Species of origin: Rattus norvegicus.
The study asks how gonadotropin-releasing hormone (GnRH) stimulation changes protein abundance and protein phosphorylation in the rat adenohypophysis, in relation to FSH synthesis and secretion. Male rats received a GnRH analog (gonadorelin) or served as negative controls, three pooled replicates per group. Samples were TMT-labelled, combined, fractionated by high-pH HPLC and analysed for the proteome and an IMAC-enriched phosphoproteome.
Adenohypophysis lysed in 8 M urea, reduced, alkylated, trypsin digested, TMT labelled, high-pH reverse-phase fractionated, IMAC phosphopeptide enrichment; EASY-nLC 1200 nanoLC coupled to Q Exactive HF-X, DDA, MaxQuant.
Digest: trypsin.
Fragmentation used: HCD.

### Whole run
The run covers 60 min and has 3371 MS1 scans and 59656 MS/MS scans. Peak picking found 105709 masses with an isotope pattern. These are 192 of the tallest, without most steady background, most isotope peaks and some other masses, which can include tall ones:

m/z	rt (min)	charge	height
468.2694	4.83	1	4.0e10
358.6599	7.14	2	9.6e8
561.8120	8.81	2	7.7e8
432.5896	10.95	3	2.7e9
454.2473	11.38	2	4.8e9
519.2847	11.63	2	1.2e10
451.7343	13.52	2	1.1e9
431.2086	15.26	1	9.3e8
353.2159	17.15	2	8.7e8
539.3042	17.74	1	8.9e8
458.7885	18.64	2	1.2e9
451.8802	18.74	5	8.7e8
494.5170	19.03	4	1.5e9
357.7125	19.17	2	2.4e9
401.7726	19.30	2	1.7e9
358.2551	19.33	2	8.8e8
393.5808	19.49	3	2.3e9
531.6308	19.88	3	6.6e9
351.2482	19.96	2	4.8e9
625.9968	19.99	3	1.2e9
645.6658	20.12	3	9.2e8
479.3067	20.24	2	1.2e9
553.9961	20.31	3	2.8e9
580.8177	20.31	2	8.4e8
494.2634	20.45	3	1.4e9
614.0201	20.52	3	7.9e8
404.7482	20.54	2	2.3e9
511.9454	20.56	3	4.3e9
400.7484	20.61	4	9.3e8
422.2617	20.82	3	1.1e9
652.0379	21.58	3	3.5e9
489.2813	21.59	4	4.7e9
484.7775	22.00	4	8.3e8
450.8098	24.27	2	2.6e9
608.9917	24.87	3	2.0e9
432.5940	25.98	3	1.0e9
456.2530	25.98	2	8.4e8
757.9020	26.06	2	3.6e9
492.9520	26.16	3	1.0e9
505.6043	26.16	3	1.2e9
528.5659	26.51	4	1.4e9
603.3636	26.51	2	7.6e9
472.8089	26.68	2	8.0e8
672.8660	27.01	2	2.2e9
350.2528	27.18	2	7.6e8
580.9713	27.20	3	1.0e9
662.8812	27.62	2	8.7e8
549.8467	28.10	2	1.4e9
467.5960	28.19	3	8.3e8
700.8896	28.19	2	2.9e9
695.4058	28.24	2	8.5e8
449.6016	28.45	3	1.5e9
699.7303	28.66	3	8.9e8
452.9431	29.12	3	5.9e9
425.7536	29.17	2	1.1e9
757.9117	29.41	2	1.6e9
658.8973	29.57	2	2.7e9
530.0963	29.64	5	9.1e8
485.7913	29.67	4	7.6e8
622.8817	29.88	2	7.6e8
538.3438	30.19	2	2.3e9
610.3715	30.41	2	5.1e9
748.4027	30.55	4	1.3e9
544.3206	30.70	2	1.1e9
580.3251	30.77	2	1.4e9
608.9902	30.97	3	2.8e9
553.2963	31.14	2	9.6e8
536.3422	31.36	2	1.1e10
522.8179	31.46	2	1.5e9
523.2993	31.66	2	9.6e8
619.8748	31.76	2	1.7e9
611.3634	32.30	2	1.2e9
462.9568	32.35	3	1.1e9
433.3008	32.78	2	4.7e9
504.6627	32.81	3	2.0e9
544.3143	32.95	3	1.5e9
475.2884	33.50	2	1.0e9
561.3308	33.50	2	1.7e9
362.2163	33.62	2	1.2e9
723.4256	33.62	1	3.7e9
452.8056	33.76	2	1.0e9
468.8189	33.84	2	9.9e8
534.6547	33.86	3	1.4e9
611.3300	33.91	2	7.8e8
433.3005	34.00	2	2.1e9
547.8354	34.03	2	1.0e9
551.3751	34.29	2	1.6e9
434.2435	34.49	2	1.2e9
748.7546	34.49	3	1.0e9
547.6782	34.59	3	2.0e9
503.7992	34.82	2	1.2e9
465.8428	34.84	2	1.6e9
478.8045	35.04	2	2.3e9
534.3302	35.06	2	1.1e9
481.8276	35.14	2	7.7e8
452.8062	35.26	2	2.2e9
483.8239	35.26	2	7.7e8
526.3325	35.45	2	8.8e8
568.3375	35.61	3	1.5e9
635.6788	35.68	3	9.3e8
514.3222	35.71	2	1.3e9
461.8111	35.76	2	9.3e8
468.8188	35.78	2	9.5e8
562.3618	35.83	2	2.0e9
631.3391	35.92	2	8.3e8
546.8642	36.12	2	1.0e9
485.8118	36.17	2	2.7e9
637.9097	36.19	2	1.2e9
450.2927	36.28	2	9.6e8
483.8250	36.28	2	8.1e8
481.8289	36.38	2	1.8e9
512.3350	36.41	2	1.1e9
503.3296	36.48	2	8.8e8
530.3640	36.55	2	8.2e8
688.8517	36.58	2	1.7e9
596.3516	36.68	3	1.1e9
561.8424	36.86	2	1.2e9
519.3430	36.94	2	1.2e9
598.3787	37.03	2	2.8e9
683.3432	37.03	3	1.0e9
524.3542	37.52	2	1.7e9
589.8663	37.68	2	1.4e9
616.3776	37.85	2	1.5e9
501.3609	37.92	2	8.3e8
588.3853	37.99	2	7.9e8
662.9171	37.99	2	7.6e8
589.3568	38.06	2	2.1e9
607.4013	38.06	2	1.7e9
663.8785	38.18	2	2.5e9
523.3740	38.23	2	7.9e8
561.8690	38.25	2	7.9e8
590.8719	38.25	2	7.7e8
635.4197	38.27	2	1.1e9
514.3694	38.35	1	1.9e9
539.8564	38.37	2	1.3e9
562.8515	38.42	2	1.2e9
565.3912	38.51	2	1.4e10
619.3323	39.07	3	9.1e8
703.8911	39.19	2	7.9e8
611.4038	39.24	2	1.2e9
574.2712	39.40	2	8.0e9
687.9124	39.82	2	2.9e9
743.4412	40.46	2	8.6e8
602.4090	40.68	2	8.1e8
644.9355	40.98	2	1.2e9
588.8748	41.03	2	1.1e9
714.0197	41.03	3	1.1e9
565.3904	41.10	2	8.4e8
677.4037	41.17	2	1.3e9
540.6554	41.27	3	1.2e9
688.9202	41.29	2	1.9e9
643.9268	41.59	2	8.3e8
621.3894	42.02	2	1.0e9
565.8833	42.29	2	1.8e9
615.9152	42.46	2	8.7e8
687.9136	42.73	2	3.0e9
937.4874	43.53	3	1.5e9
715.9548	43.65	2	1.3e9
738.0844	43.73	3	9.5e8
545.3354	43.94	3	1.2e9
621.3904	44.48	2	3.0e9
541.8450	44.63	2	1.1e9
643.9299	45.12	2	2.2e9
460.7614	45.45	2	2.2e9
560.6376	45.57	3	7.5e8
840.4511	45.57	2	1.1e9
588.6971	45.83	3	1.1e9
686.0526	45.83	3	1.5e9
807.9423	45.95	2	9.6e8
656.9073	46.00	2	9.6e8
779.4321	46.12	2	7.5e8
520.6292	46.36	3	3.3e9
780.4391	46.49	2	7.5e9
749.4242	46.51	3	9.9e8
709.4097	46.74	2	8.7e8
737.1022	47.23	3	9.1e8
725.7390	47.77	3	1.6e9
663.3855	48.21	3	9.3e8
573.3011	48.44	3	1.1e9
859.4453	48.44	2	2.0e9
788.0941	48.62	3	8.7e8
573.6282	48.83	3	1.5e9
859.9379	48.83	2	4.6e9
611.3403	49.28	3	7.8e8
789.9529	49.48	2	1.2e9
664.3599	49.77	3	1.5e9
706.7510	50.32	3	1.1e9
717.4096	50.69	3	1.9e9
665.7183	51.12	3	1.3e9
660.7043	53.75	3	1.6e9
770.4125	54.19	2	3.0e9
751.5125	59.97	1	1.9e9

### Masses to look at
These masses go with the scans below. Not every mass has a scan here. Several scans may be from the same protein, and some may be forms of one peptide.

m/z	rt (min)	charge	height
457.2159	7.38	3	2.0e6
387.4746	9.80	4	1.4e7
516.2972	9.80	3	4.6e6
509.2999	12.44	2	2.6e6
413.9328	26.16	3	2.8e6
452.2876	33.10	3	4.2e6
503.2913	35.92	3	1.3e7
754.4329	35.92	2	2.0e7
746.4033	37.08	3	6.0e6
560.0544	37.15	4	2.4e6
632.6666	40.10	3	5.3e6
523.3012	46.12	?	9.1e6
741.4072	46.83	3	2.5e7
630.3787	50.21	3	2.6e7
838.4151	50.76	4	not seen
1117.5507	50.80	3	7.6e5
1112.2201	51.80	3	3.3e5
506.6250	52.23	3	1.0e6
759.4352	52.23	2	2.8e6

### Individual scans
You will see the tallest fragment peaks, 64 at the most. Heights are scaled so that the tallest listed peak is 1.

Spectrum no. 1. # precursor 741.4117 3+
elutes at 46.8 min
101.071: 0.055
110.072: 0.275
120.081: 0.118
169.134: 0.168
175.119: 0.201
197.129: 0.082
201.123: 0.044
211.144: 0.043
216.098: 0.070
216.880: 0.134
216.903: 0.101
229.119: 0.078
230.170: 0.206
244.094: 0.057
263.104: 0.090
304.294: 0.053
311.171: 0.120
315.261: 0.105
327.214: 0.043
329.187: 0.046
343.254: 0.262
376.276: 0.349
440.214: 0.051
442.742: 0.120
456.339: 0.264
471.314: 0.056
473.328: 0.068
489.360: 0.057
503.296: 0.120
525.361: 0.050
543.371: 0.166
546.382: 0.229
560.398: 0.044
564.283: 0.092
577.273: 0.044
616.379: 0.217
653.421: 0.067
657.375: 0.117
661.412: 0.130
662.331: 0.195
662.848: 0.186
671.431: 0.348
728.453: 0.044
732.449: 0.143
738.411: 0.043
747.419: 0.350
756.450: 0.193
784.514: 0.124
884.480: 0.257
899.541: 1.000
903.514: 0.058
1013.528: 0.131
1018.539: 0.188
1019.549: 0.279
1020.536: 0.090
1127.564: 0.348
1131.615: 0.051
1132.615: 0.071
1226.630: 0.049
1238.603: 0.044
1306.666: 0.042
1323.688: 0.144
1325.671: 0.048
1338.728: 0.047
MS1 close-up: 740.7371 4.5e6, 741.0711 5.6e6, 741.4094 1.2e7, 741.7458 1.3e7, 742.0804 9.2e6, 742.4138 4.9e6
Candidates, best first:
1. [TMT6plex]-IISQLDPVNEHMLNTIR - 0.99
Assignments:
- 101.071: imm Q
- 110.072: imm H
- 169.134: int PV-28
- 175.119: y1
- 197.129: int PV
- 201.123: int IS
- 216.098: int SQ
- 229.119: int LD
- 230.170: cleaved tag
- 244.094: int NE
- 311.171: int PVN
- 315.261: a1
- 343.254: b1
- 440.214: int PVNE
- 442.742: y7^2
- 456.339: b2
- 503.296: y4
- 525.361: b3-18
- 543.371: b3
- 564.283: y9^2
- 577.273: int PVNEH
- 616.379: y5
- 653.421: b4-18
- 671.431: b4
- 738.411: b11^2
- 747.419: y6
- 784.514: b5
- 884.480: y7
- 899.541: b6
- 1013.528: y8
- 1127.564: y9
- 1226.630: y10
- 1306.666: y11-17
- 1323.688: y11

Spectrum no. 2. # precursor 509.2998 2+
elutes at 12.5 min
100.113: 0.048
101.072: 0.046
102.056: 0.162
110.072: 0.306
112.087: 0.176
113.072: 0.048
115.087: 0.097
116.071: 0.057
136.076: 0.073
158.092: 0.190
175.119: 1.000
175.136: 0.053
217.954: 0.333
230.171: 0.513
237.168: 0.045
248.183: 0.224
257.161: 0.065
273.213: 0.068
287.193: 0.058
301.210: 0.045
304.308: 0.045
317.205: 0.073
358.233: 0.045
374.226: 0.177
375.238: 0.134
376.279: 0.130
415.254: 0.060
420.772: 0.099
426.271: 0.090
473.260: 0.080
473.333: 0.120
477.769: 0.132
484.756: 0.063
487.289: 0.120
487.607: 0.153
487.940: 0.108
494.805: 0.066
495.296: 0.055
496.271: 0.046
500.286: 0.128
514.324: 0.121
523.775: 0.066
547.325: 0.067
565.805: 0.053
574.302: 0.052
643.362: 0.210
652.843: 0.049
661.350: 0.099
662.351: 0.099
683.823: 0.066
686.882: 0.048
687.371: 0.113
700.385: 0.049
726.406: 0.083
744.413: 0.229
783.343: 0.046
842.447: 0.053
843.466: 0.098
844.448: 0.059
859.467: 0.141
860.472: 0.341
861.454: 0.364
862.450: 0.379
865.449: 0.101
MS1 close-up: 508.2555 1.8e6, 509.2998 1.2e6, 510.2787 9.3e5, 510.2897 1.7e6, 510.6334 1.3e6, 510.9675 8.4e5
Candidates, best first:
1. [TMT6plex]-GQVETVR - 0.65
Assignments:
- 101.072: imm Q
- 102.056: imm E
- 112.087: imm R-17
- 158.092: y1-17
- 175.119: y1
- 230.171: cleaved tag
- 257.161: y2-17
- 287.193: b1
- 375.238: y3
- 415.254: b2
- 500.286: precursor-18^2
- 514.324: b3
- 643.362: b4
- 726.406: b5-18
- 744.413: b5
- 843.466: b6

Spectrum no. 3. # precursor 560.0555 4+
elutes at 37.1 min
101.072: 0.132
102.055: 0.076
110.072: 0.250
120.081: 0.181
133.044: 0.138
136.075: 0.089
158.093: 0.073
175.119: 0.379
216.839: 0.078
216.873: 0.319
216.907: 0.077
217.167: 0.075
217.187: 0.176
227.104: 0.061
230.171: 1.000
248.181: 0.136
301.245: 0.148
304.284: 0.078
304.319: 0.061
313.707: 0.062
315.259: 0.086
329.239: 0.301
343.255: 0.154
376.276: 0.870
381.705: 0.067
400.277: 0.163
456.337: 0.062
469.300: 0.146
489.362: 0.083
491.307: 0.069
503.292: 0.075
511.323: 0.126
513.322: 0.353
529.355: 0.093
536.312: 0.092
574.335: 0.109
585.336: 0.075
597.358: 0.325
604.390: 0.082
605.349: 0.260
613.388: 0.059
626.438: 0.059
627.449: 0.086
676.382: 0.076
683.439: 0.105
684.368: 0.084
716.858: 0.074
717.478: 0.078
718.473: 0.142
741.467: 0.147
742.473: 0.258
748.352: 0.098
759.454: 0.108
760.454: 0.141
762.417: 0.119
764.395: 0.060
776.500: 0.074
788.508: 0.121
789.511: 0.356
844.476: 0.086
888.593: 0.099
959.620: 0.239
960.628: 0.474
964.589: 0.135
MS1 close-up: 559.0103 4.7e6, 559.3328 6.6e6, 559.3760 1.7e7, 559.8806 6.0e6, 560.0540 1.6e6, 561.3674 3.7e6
Candidates, best first:
1. [TMT6plex]-APAQLC[Carbamidomethyl]EGC[Carbamidomethyl]PLQGLHK[TMT6plex] - 0.98
Assignments:
- 101.072: imm Q
- 102.055: imm E
- 110.072: imm H
- 133.044: imm C(cam)
- 230.171: cleaved tag
- 313.707: y3^2
- 376.276: y1
- 469.300: b3
- 511.323: y7^2
- 597.358: b4
- 683.439: y4
- 684.368: y10^2
- 764.395: y11^2

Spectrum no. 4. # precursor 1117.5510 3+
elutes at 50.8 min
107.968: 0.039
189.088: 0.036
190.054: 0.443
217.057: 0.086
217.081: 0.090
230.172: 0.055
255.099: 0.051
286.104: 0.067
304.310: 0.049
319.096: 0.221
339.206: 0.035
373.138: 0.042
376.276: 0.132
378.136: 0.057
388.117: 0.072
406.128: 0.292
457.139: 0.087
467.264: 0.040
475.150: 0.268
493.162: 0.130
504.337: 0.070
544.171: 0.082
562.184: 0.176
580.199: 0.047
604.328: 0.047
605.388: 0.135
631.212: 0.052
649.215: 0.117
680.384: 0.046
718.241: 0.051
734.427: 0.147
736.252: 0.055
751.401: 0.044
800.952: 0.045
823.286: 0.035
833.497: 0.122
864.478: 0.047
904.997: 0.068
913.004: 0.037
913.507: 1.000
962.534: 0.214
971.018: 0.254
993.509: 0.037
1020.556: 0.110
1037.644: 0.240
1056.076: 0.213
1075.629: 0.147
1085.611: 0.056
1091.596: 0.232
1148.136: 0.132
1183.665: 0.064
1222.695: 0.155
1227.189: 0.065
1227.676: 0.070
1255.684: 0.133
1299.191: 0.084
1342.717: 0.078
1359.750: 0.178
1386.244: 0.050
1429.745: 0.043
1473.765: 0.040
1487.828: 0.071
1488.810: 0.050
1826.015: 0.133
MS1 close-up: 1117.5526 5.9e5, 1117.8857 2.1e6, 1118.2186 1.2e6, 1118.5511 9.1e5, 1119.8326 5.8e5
Candidates, best first:
1. [Acetyl]-M[Oxidation]ESSSSSSGSALAAVDPQLQHFIEVETQK[TMT6plex] - 0.99
Assignments:
- 189.088: int ES-28
- 190.054: b1
- 217.081: int ES
- 230.172: cleaved tag
- 255.099: b2-64
- 319.096: b2
- 339.206: int PQL
- 376.276: y1
- 378.136: a3
- 388.117: b3-18
- 406.128: b3
- 467.264: int PQLQ
- 475.150: b4-18
- 493.162: b4
- 504.337: y2
- 562.184: b5-18
- 580.199: b5
- 605.388: y3
- 649.215: b6-18
- 680.384: y9^2
- 734.427: y4
- 736.252: b7-18
- 800.952: y11^2
- 823.286: b8-18
- 833.497: y5
- 904.997: y13-17^2
- 913.507: y13^2
- 962.534: y6
- 971.018: y14^2
- 1020.556: y15^2
- 1056.076: y16^2
- 1075.629: y7
- 1091.596: y17^2
- 1148.136: y18^2
- 1183.665: y19^2
- 1222.695: y8
- 1227.189: y20^2
- 1255.684: y21^2
- 1299.191: y22^2
- 1342.717: y23^2
- 1359.750: y9
- 1386.244: y24^2
- 1429.745: y25^2
- 1487.828: y10
- 1826.015: y13

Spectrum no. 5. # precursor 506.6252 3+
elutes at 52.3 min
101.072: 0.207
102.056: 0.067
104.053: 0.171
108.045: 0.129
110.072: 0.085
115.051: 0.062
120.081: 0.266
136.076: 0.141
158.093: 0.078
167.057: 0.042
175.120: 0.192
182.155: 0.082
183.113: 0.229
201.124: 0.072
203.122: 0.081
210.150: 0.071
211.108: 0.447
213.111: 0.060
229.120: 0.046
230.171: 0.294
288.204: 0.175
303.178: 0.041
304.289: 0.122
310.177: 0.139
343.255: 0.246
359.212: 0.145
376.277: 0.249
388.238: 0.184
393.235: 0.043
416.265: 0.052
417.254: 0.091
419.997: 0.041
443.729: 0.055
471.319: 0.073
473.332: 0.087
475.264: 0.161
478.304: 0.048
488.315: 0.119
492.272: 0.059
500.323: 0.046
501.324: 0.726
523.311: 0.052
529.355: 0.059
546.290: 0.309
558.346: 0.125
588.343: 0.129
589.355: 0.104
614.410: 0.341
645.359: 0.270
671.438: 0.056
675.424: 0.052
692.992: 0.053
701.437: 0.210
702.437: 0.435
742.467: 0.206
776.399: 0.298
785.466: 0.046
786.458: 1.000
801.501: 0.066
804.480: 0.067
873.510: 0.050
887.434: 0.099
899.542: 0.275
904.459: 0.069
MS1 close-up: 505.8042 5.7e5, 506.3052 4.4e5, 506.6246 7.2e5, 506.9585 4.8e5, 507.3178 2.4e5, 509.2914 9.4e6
Candidates, best first:
1. [TMT6plex]-SALLQMVEELR - 0.99
Assignments:
- 101.072: imm Q
- 102.056: imm E
- 104.053: imm M
- 158.093: y1-17
- 175.120: y1
- 230.171: cleaved tag
- 288.204: y2
- 388.238: b2
- 443.729: y7-18^2
- 473.332: a3
- 501.324: b3
- 546.290: y4
- 614.410: b4
- 645.359: y5
- 742.467: b5
- 776.399: y6
- 873.510: b6
- 887.434: y7-17
- 904.459: y7

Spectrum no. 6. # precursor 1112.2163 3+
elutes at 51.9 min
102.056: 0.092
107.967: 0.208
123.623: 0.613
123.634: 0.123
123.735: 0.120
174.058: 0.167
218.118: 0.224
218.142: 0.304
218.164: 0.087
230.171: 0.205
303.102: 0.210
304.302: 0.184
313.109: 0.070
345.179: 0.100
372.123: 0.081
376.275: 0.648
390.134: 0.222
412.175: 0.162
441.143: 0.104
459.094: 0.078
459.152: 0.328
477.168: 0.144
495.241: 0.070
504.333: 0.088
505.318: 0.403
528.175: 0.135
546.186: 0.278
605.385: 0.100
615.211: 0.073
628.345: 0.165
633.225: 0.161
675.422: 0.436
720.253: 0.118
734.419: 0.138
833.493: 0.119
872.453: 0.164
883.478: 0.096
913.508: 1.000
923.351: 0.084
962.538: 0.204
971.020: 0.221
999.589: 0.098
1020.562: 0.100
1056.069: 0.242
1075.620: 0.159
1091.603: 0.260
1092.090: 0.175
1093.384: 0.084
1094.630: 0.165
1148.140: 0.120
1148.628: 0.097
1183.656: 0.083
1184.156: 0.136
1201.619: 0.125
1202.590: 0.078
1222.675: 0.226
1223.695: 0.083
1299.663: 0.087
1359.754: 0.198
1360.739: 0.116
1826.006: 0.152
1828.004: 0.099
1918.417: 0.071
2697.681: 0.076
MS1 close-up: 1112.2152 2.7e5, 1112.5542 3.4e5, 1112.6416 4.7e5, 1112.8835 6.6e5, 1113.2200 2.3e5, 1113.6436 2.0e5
Relative to scan 4, this peptide measures about 16.00 Da lighter. The peaks in common include scan 4's y13, y13^2, y14^2, y15^2, y16^2, y17^2, y18^2 and y19^2. Moved by the same mass: scan 4's b3 to 390.134, b4 to 477.168.
Candidates, best first:
1. [Acetyl]-MESSSSSSGSALAAVDPQLQHFIEVETQK[TMT6plex] - 0.99
Assignments:
- 102.056: imm E
- 174.058: b1
- 230.171: cleaved tag
- 303.102: b2
- 372.123: b3-18
- 376.275: y1
- 390.134: b3
- 459.152: b4-18
- 477.168: b4
- 504.333: y2
- 546.186: b5-18
- 605.385: y3
- 633.225: b6-18
- 720.253: b7-18
- 734.419: y4
- 833.493: y5
- 913.508: y13^2
- 962.538: y6
- 971.020: y14^2
- 1020.562: y15^2
- 1056.069: y16^2
- 1075.620: y7
- 1091.603: y17^2
- 1148.140: y18^2
- 1183.656: y19^2
- 1184.156: y19^2 iso1
- 1222.675: y8
- 1359.754: y9
- 1826.006: y13

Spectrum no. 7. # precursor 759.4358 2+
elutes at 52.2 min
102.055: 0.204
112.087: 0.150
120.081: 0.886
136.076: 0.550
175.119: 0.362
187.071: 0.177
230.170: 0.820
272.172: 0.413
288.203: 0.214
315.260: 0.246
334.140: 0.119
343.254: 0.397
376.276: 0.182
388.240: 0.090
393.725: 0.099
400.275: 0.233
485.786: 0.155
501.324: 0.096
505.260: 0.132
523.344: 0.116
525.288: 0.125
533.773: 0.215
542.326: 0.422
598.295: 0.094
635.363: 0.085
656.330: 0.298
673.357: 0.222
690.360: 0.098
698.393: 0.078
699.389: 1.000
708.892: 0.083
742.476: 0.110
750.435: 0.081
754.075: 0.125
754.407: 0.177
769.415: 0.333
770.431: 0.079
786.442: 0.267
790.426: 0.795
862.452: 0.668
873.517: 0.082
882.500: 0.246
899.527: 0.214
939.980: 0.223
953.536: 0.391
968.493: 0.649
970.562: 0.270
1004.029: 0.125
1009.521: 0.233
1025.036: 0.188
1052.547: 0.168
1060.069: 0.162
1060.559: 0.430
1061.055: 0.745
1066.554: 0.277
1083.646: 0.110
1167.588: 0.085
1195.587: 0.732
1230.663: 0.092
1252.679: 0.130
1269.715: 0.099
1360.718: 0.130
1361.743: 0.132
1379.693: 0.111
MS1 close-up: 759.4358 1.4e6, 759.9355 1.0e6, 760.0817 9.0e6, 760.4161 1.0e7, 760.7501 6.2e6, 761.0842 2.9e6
The same neutral mass as scan 5, in a different charge state and at about the same time. Shared peaks include scan 5's b2, b3, y1 and y2.
Candidates, best first:
1. [TMT6plex]-SALLQMVEELR - 0.90
Assignments:
- 102.055: imm E
- 112.087: imm R-17
- 175.119: y1
- 230.170: cleaved tag
- 288.203: y2
- 388.240: b2
- 501.324: b3
- 750.435: precursor-18^2
- 1230.663: b9
Likely interfering peptide: [TMT6plex]-LGPSDYFGEIALLMNRPR, 3+, precursor 760.08. Ions: y2 272.172, b2 400.275, y5 673.357, b5 699.389, y6 786.442, b6 862.452, y7 899.527, y8 970.562, b7 1009.521, y9 1083.646, b9 1195.587, y11 1269.715

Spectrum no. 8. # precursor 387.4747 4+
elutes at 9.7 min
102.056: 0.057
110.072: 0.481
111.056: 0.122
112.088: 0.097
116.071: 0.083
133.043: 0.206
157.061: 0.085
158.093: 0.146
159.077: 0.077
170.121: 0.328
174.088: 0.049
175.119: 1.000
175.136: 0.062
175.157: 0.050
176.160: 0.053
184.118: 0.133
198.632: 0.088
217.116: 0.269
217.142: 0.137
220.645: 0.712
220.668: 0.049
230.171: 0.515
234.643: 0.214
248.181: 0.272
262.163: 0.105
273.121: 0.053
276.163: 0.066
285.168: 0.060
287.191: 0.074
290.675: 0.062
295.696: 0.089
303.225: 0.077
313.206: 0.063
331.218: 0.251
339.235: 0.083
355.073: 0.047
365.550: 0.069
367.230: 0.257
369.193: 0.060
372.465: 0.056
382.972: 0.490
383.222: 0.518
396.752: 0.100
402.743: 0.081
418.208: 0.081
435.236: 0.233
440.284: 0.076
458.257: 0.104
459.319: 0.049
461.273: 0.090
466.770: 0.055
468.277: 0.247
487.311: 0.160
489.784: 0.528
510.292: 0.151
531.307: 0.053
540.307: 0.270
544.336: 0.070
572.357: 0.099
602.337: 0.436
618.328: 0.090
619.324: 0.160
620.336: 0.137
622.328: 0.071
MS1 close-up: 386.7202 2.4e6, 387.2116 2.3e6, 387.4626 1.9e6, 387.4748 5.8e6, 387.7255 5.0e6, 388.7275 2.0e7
Candidates, best first:
1. [TMT6plex]-THTGEK[TMT6plex]PYR - 0.99
Assignments:
- 102.056: imm E
- 110.072: imm H
- 112.088: imm R-17
- 158.093: y1-17
- 159.077: int TG
- 175.119: y1
- 230.171: cleaved tag
- 234.643: b2^2
- 276.163: b3-18^2
- 285.168: b3^2
- 303.225: a1
- 331.218: b1
- 369.193: b5-18^2
- 382.972: precursor-18^4
- 383.222: precursor-17^4
- 396.752: y4^2
- 418.208: y3-17
- 435.236: y3
- 440.284: a2
- 458.257: b8^3
- 461.273: y5^2
- 468.277: b2
- 487.311: int EK[TMT6plex]
- 489.784: y6^2
- 531.307: y7-18^2
- 540.307: y7^2

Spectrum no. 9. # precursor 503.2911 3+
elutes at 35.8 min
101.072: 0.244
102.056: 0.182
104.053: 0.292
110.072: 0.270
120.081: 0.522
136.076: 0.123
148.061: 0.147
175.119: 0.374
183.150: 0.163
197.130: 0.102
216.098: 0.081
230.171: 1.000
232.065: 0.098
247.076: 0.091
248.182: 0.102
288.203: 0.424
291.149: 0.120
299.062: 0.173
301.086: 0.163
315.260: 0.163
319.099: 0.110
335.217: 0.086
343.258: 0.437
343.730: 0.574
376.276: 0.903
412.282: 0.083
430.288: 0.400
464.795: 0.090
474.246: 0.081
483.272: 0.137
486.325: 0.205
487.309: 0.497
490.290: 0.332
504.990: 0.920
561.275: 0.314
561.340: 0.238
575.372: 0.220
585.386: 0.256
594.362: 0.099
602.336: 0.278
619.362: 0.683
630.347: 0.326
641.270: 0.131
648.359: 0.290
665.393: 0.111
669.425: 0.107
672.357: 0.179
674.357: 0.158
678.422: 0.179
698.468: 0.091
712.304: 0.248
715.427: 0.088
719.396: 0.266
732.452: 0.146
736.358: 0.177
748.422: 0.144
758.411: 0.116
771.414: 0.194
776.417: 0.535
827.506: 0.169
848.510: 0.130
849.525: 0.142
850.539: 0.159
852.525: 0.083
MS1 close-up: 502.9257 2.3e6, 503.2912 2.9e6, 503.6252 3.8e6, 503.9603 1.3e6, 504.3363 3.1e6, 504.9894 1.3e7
Candidates, best first:
1. [TMT6plex]-LSMSQLNEK[TMT6plex] - 0.99
Assignments:
- 101.072: imm Q
- 102.056: imm E
- 104.053: imm M
- 230.171: cleaved tag
- 315.260: a1
- 343.258: b1
- 376.276: y1
- 412.282: b2-18
- 430.288: b2
- 487.309: y2-18
- 602.336: y3-17
- 619.362: y3
- 630.347: b4-18
- 648.359: b4
- 715.427: y4-17
- 732.452: y4
- 748.422: a5
- 758.411: b5-18
- 776.417: b5

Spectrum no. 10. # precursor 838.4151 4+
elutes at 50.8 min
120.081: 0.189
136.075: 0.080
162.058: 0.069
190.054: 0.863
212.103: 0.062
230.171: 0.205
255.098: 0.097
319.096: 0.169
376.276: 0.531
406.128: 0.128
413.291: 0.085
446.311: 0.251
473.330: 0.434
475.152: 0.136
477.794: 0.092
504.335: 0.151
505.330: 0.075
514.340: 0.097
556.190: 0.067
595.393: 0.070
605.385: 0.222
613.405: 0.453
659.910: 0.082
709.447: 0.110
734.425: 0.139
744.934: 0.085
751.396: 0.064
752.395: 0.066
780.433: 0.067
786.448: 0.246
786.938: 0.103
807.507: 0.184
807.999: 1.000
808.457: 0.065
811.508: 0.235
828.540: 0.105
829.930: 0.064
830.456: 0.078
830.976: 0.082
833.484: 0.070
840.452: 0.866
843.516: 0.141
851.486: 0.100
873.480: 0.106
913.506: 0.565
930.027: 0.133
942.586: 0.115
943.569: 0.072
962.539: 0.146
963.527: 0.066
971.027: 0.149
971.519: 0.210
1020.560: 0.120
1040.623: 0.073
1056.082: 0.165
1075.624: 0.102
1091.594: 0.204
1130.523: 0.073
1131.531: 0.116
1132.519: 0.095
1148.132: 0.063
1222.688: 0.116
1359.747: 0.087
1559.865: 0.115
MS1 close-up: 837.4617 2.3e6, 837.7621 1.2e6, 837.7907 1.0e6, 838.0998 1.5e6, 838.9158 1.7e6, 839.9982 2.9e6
The same neutral mass as scan 4, in a different charge state and at about the same time. Shared peaks include scan 4's y8, y9, y13^2, y14^2, y15^2, y16^2, y17^2 and y18^2.
Candidates, best first:
1. [Acetyl]-M[Oxidation]ESSSSSSGSALAAVDPQLQHFIEVETQK[TMT6plex] - 0.99
Assignments:
- 120.081: imm F
- 162.058: a1
- 190.054: b1
- 230.171: cleaved tag
- 255.098: b2-64
- 319.096: b2
- 376.276: y1
- 406.128: b3
- 475.152: b4-18
- 504.335: y2
- 605.385: y3
- 734.425: y4
- 913.506: y13^2
- 962.539: y6
- 971.027: y14^2
- 1020.560: y15^2
- 1056.082: y16^2
- 1075.624: y7
- 1091.594: y17^2
- 1148.132: y18^2
- 1222.688: y8
- 1359.747: y9

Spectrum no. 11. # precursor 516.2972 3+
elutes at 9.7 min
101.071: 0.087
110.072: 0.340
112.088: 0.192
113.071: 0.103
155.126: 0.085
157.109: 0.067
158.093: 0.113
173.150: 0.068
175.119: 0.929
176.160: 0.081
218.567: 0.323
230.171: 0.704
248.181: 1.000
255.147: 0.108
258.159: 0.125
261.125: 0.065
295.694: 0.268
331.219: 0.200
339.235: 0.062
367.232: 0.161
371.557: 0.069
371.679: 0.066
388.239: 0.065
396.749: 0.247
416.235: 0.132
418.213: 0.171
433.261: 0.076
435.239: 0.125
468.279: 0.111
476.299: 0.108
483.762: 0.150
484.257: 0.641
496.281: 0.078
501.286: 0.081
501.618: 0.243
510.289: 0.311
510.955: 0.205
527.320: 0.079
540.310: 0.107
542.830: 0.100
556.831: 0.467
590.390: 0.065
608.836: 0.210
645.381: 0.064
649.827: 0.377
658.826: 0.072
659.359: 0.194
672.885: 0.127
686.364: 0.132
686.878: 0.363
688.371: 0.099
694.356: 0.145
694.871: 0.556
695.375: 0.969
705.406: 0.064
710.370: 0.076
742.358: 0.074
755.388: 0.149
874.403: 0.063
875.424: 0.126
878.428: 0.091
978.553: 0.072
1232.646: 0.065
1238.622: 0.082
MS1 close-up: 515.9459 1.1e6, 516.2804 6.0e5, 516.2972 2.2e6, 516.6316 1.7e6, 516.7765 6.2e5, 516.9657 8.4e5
The same neutral mass as scan 8, in a different charge state and at about the same time. Shared peaks include scan 8's b1, b2, y1, y3, y4^2 and y7^2.
Candidates, best first:
1. [TMT6plex]-THTGEK[TMT6plex]PYR - 0.99
Assignments:
- 110.072: imm H
- 112.088: imm R-17
- 157.109: y1-18
- 158.093: y1-17
- 175.119: y1
- 230.171: cleaved tag
- 331.219: b1
- 388.239: y4-17^2
- 396.749: y4^2
- 418.213: y3-17
- 435.239: y3
- 468.279: b2
- 510.289: precursor-18^3
- 540.310: y7^2
- 556.831: b6^2
- 608.836: y8^2
- 645.381: int TGEK[TMT6plex]
- 686.878: b8^2
- 755.388: b5
- 978.553: y6

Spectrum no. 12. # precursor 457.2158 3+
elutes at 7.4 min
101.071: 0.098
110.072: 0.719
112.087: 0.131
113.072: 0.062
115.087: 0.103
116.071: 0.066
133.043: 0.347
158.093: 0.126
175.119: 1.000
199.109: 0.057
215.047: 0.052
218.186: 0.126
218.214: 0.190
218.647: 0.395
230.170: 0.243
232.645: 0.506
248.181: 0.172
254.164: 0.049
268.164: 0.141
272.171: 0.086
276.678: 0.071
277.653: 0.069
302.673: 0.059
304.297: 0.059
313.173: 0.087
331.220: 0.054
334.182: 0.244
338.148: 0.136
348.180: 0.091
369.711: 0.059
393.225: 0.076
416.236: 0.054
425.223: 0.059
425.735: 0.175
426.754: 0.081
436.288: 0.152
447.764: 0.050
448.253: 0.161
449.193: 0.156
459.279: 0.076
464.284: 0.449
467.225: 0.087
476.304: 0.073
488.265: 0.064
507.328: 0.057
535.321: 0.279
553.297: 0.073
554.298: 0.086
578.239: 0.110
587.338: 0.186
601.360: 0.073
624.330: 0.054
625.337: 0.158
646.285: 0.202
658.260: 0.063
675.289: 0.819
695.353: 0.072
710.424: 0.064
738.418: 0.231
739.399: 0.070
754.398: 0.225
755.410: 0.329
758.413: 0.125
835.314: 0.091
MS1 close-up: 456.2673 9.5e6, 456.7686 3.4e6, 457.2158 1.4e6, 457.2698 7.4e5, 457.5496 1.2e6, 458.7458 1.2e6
Candidates, best first:
1. [TMT6plex]-PHAC[Carbamidomethyl]PEC[Carbamidomethyl]NR - 0.99
Assignments:
- 110.072: imm H
- 112.087: imm R-17
- 133.043: imm C(cam)
- 158.093: y1-17
- 175.119: y1
- 230.170: cleaved tag
- 232.645: b2^2
- 268.164: b3^2
- 338.148: y5^2
- 348.180: b4^2
- 436.288: a2
- 449.193: y3
- 464.284: b2
- 507.328: a3
- 535.321: b3
- 578.239: y4
- 658.260: y5-17
- 675.289: y5
- 695.353: b4
- 835.314: y6

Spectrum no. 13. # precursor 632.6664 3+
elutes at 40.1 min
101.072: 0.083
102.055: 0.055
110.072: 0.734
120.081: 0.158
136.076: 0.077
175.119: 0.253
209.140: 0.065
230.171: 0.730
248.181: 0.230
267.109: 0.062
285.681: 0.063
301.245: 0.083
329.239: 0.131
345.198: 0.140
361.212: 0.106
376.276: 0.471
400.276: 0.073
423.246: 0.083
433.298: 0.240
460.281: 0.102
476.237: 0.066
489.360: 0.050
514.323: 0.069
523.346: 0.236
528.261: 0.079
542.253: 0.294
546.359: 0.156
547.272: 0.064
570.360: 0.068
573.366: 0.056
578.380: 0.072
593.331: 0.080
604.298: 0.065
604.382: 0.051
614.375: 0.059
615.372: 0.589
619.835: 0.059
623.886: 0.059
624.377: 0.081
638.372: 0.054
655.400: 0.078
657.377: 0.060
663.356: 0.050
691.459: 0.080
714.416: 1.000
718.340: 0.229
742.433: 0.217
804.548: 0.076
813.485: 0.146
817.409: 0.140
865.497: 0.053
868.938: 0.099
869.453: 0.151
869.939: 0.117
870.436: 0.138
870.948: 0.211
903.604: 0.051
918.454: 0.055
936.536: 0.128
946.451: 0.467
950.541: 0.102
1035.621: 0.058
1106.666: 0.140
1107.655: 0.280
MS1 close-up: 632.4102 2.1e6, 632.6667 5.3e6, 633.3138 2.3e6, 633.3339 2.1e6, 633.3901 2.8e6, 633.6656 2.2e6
Candidates, best first:
1. [TMT6plex]-N[Deamidated]MQNVEHVPLTLDR - 0.99
Assignments:
- 101.072: imm Q
- 102.055: imm E
- 110.072: imm H
- 175.119: y1
- 230.171: cleaved tag
- 345.198: b1
- 476.237: b2
- 542.253: b7^2
- 604.298: b3
- 714.416: y6
- 718.340: b4
- 813.485: y7
- 817.409: b5
- 918.454: a6
- 946.451: b6
- 950.541: y8

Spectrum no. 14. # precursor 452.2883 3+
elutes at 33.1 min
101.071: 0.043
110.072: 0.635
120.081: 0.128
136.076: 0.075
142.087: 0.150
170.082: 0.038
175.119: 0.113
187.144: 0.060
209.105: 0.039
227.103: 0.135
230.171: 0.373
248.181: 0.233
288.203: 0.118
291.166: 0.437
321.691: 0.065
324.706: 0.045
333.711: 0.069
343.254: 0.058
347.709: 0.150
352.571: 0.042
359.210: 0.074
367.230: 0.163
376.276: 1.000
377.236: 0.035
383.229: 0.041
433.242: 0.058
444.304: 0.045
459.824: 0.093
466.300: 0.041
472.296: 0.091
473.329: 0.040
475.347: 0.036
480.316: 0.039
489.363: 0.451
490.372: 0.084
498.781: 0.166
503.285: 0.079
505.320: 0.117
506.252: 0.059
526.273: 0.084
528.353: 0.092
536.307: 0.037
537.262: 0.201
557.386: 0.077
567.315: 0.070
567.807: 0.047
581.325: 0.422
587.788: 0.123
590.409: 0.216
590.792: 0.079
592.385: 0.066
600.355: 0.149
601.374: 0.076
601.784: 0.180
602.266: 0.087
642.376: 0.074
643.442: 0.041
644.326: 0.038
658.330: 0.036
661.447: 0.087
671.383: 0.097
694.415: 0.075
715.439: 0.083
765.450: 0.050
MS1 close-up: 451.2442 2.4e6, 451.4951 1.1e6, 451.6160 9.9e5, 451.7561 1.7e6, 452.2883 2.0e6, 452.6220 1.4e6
Candidates, best first:
1. [TMT6plex]-LVDHATLK[TMT6plex] - 0.98
Assignments:
- 110.072: imm H
- 230.171: cleaved tag
- 343.254: b1
- 347.709: b4^2
- 376.276: y1
- 383.229: b5^2
- 489.363: y2
- 590.409: y3
- 643.442: y4-18
- 661.447: y4
- 694.415: b4
- 765.450: b5

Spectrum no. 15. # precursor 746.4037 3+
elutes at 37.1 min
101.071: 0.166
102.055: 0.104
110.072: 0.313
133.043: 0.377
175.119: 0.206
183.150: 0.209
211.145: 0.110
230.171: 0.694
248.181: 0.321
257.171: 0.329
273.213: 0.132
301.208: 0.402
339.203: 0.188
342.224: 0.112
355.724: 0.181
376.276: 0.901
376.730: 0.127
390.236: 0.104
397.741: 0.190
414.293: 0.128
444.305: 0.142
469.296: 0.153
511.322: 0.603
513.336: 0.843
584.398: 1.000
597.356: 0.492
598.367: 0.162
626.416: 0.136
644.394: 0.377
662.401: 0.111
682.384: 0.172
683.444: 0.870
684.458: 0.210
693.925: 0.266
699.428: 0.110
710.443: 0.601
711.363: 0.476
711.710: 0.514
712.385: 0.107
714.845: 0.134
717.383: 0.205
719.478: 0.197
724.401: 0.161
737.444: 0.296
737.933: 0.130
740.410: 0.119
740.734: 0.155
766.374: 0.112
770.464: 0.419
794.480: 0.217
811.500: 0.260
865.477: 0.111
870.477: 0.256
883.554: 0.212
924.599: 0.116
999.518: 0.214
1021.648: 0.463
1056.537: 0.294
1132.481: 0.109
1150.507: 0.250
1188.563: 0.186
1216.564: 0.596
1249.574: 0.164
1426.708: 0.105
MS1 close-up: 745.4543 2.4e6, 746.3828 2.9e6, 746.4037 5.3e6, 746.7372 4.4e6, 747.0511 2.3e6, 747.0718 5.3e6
The same neutral mass as scan 3, in a different charge state and at about the same time. Recurring here: scan 3's b3, b4, y1, y4 and y7^2.
Candidates, best first:
1. [TMT6plex]-APAQLC[Carbamidomethyl]EGC[Carbamidomethyl]PLQGLHK[TMT6plex] - 0.99
Assignments:
- 101.071: imm Q
- 102.055: imm E
- 110.072: imm H
- 133.043: imm C(cam)
- 183.150: int PL-28
- 211.145: int PL
- 230.171: cleaved tag
- 257.171: y2^2
- 273.213: a1
- 301.208: b1
- 339.203: int PLQ
- 342.224: y4^2
- 376.276: y1
- 397.741: y5-17^2
- 469.296: b3
- 511.322: y7^2
- 513.336: y2
- 597.356: b4
- 626.416: y3
- 683.444: y4
- 710.443: b5
- 740.410: precursor-18^3
- 740.734: precursor-17^3
- 794.480: y5-17
- 811.500: y5
- 870.477: b6
- 999.518: b7
- 1021.648: y7
- 1056.537: b8
- 1216.564: b9
- 1426.708: b11

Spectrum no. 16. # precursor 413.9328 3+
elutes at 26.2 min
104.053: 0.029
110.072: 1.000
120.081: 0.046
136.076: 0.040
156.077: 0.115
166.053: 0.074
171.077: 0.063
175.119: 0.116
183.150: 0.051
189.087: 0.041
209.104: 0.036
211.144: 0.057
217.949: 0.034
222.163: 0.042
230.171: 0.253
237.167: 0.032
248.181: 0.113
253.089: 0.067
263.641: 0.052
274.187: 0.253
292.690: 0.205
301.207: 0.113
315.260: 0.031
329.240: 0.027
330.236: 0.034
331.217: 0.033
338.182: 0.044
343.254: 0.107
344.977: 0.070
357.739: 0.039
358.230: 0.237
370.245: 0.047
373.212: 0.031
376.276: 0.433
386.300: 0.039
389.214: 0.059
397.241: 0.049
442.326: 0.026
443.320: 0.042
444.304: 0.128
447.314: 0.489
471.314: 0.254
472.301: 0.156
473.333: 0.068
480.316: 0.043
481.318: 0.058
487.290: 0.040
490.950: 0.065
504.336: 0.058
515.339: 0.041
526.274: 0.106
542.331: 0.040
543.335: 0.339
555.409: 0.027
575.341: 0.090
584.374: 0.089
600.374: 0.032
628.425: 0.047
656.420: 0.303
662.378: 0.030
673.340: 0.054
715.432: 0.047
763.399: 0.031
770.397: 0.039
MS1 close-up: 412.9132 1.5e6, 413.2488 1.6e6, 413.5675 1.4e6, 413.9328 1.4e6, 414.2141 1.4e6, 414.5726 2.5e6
Candidates, best first:
1. [TMT6plex]-IEALHAK[TMT6plex] - 0.45
2. [TMT6plex]-LEAIHAK[TMT6plex] - 0.45
Assignments (first sequence):
- 110.072: imm H
- 209.104: int HA
- 230.171: cleaved tag
- 292.690: y3^2
- 315.260: a1
- 343.254: b1
- 376.276: y1
- 397.241: b5^2
- 444.304: a2
- 447.314: y2
- 472.301: b2
- 515.339: a3
- 543.335: b3
- 584.374: y3
- 628.425: a4
- 656.420: b4

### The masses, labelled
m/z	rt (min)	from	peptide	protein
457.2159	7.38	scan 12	[TMT6plex]-PHAC[Carbamidomethyl]PEC[Carbamidomethyl]NR	Znf48
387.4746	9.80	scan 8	[TMT6plex]-THTGEK[TMT6plex]PYR	Znf48 (or a close relative)
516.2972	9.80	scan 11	[TMT6plex]-THTGEK[TMT6plex]PYR	Znf48 (or a close relative)
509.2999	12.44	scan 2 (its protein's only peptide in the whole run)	[TMT6plex]-GQVETVR (uncertain)	Cdkn2b, if the peptide is right (rests on one peptide)
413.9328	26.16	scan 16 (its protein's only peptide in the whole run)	[TMT6plex]-IEALHAK[TMT6plex] (I or L uncertain)	Stk16 (rests on one peptide)
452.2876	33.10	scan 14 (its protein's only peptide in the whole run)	[TMT6plex]-LVDHATLK[TMT6plex]	Tnfrsf22 (rests on one peptide)
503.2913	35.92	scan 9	[TMT6plex]-LSMSQLNEK[TMT6plex]	Dhx9
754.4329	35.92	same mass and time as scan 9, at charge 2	[TMT6plex]-LSMSQLNEK[TMT6plex]	Dhx9
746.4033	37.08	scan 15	[TMT6plex]-APAQLC[Carbamidomethyl]EGC[Carbamidomethyl]PLQGLHK[TMT6plex]	Tbc1d1
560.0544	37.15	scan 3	[TMT6plex]-APAQLC[Carbamidomethyl]EGC[Carbamidomethyl]PLQGLHK[TMT6plex]	Tbc1d1
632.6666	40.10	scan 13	[TMT6plex]-N[Deamidated]MQNVEHVPLTLDR	Psmb1
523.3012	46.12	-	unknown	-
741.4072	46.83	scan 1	[TMT6plex]-IISQLDPVNEHMLNTIR	Dhx9
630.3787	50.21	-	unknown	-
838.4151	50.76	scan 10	[Acetyl]-M[Oxidation]ESSSSSSGSALAAVDPQLQHFIEVETQK[TMT6plex]	Timm8a
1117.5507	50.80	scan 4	[Acetyl]-M[Oxidation]ESSSSSSGSALAAVDPQLQHFIEVETQK[TMT6plex]	Timm8a
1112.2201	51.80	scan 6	[Acetyl]-MESSSSSSGSALAAVDPQLQHFIEVETQK[TMT6plex]	Timm8a
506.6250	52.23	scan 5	[TMT6plex]-SALLQMVEELR	Tbc1d1
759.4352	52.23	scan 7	[TMT6plex]-SALLQMVEELR	Tbc1d1

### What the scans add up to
- Scans 1 and 9: 2 peptides of ATP-dependent RNA helicase A (Dhx9, A0A8I6ABZ7). These scans cover residues 625-633 and 1123-1139 of its 1392 residues.
- Scans 3, 5, 7 and 15: 2 peptides of TBC1 domain family member 1 (Tbc1d1, A0A8I5ZMX5). These scans cover residues 376-391 and 1226-1236 of its 1257 residues.
- Scans 8, 11 and 12: 2 peptides of Zinc finger protein 48 (Znf48, D3ZY01). These scans cover residues 141-149 and 338-346 of its 599 residues. 1 of the peptides could also come from a close relative.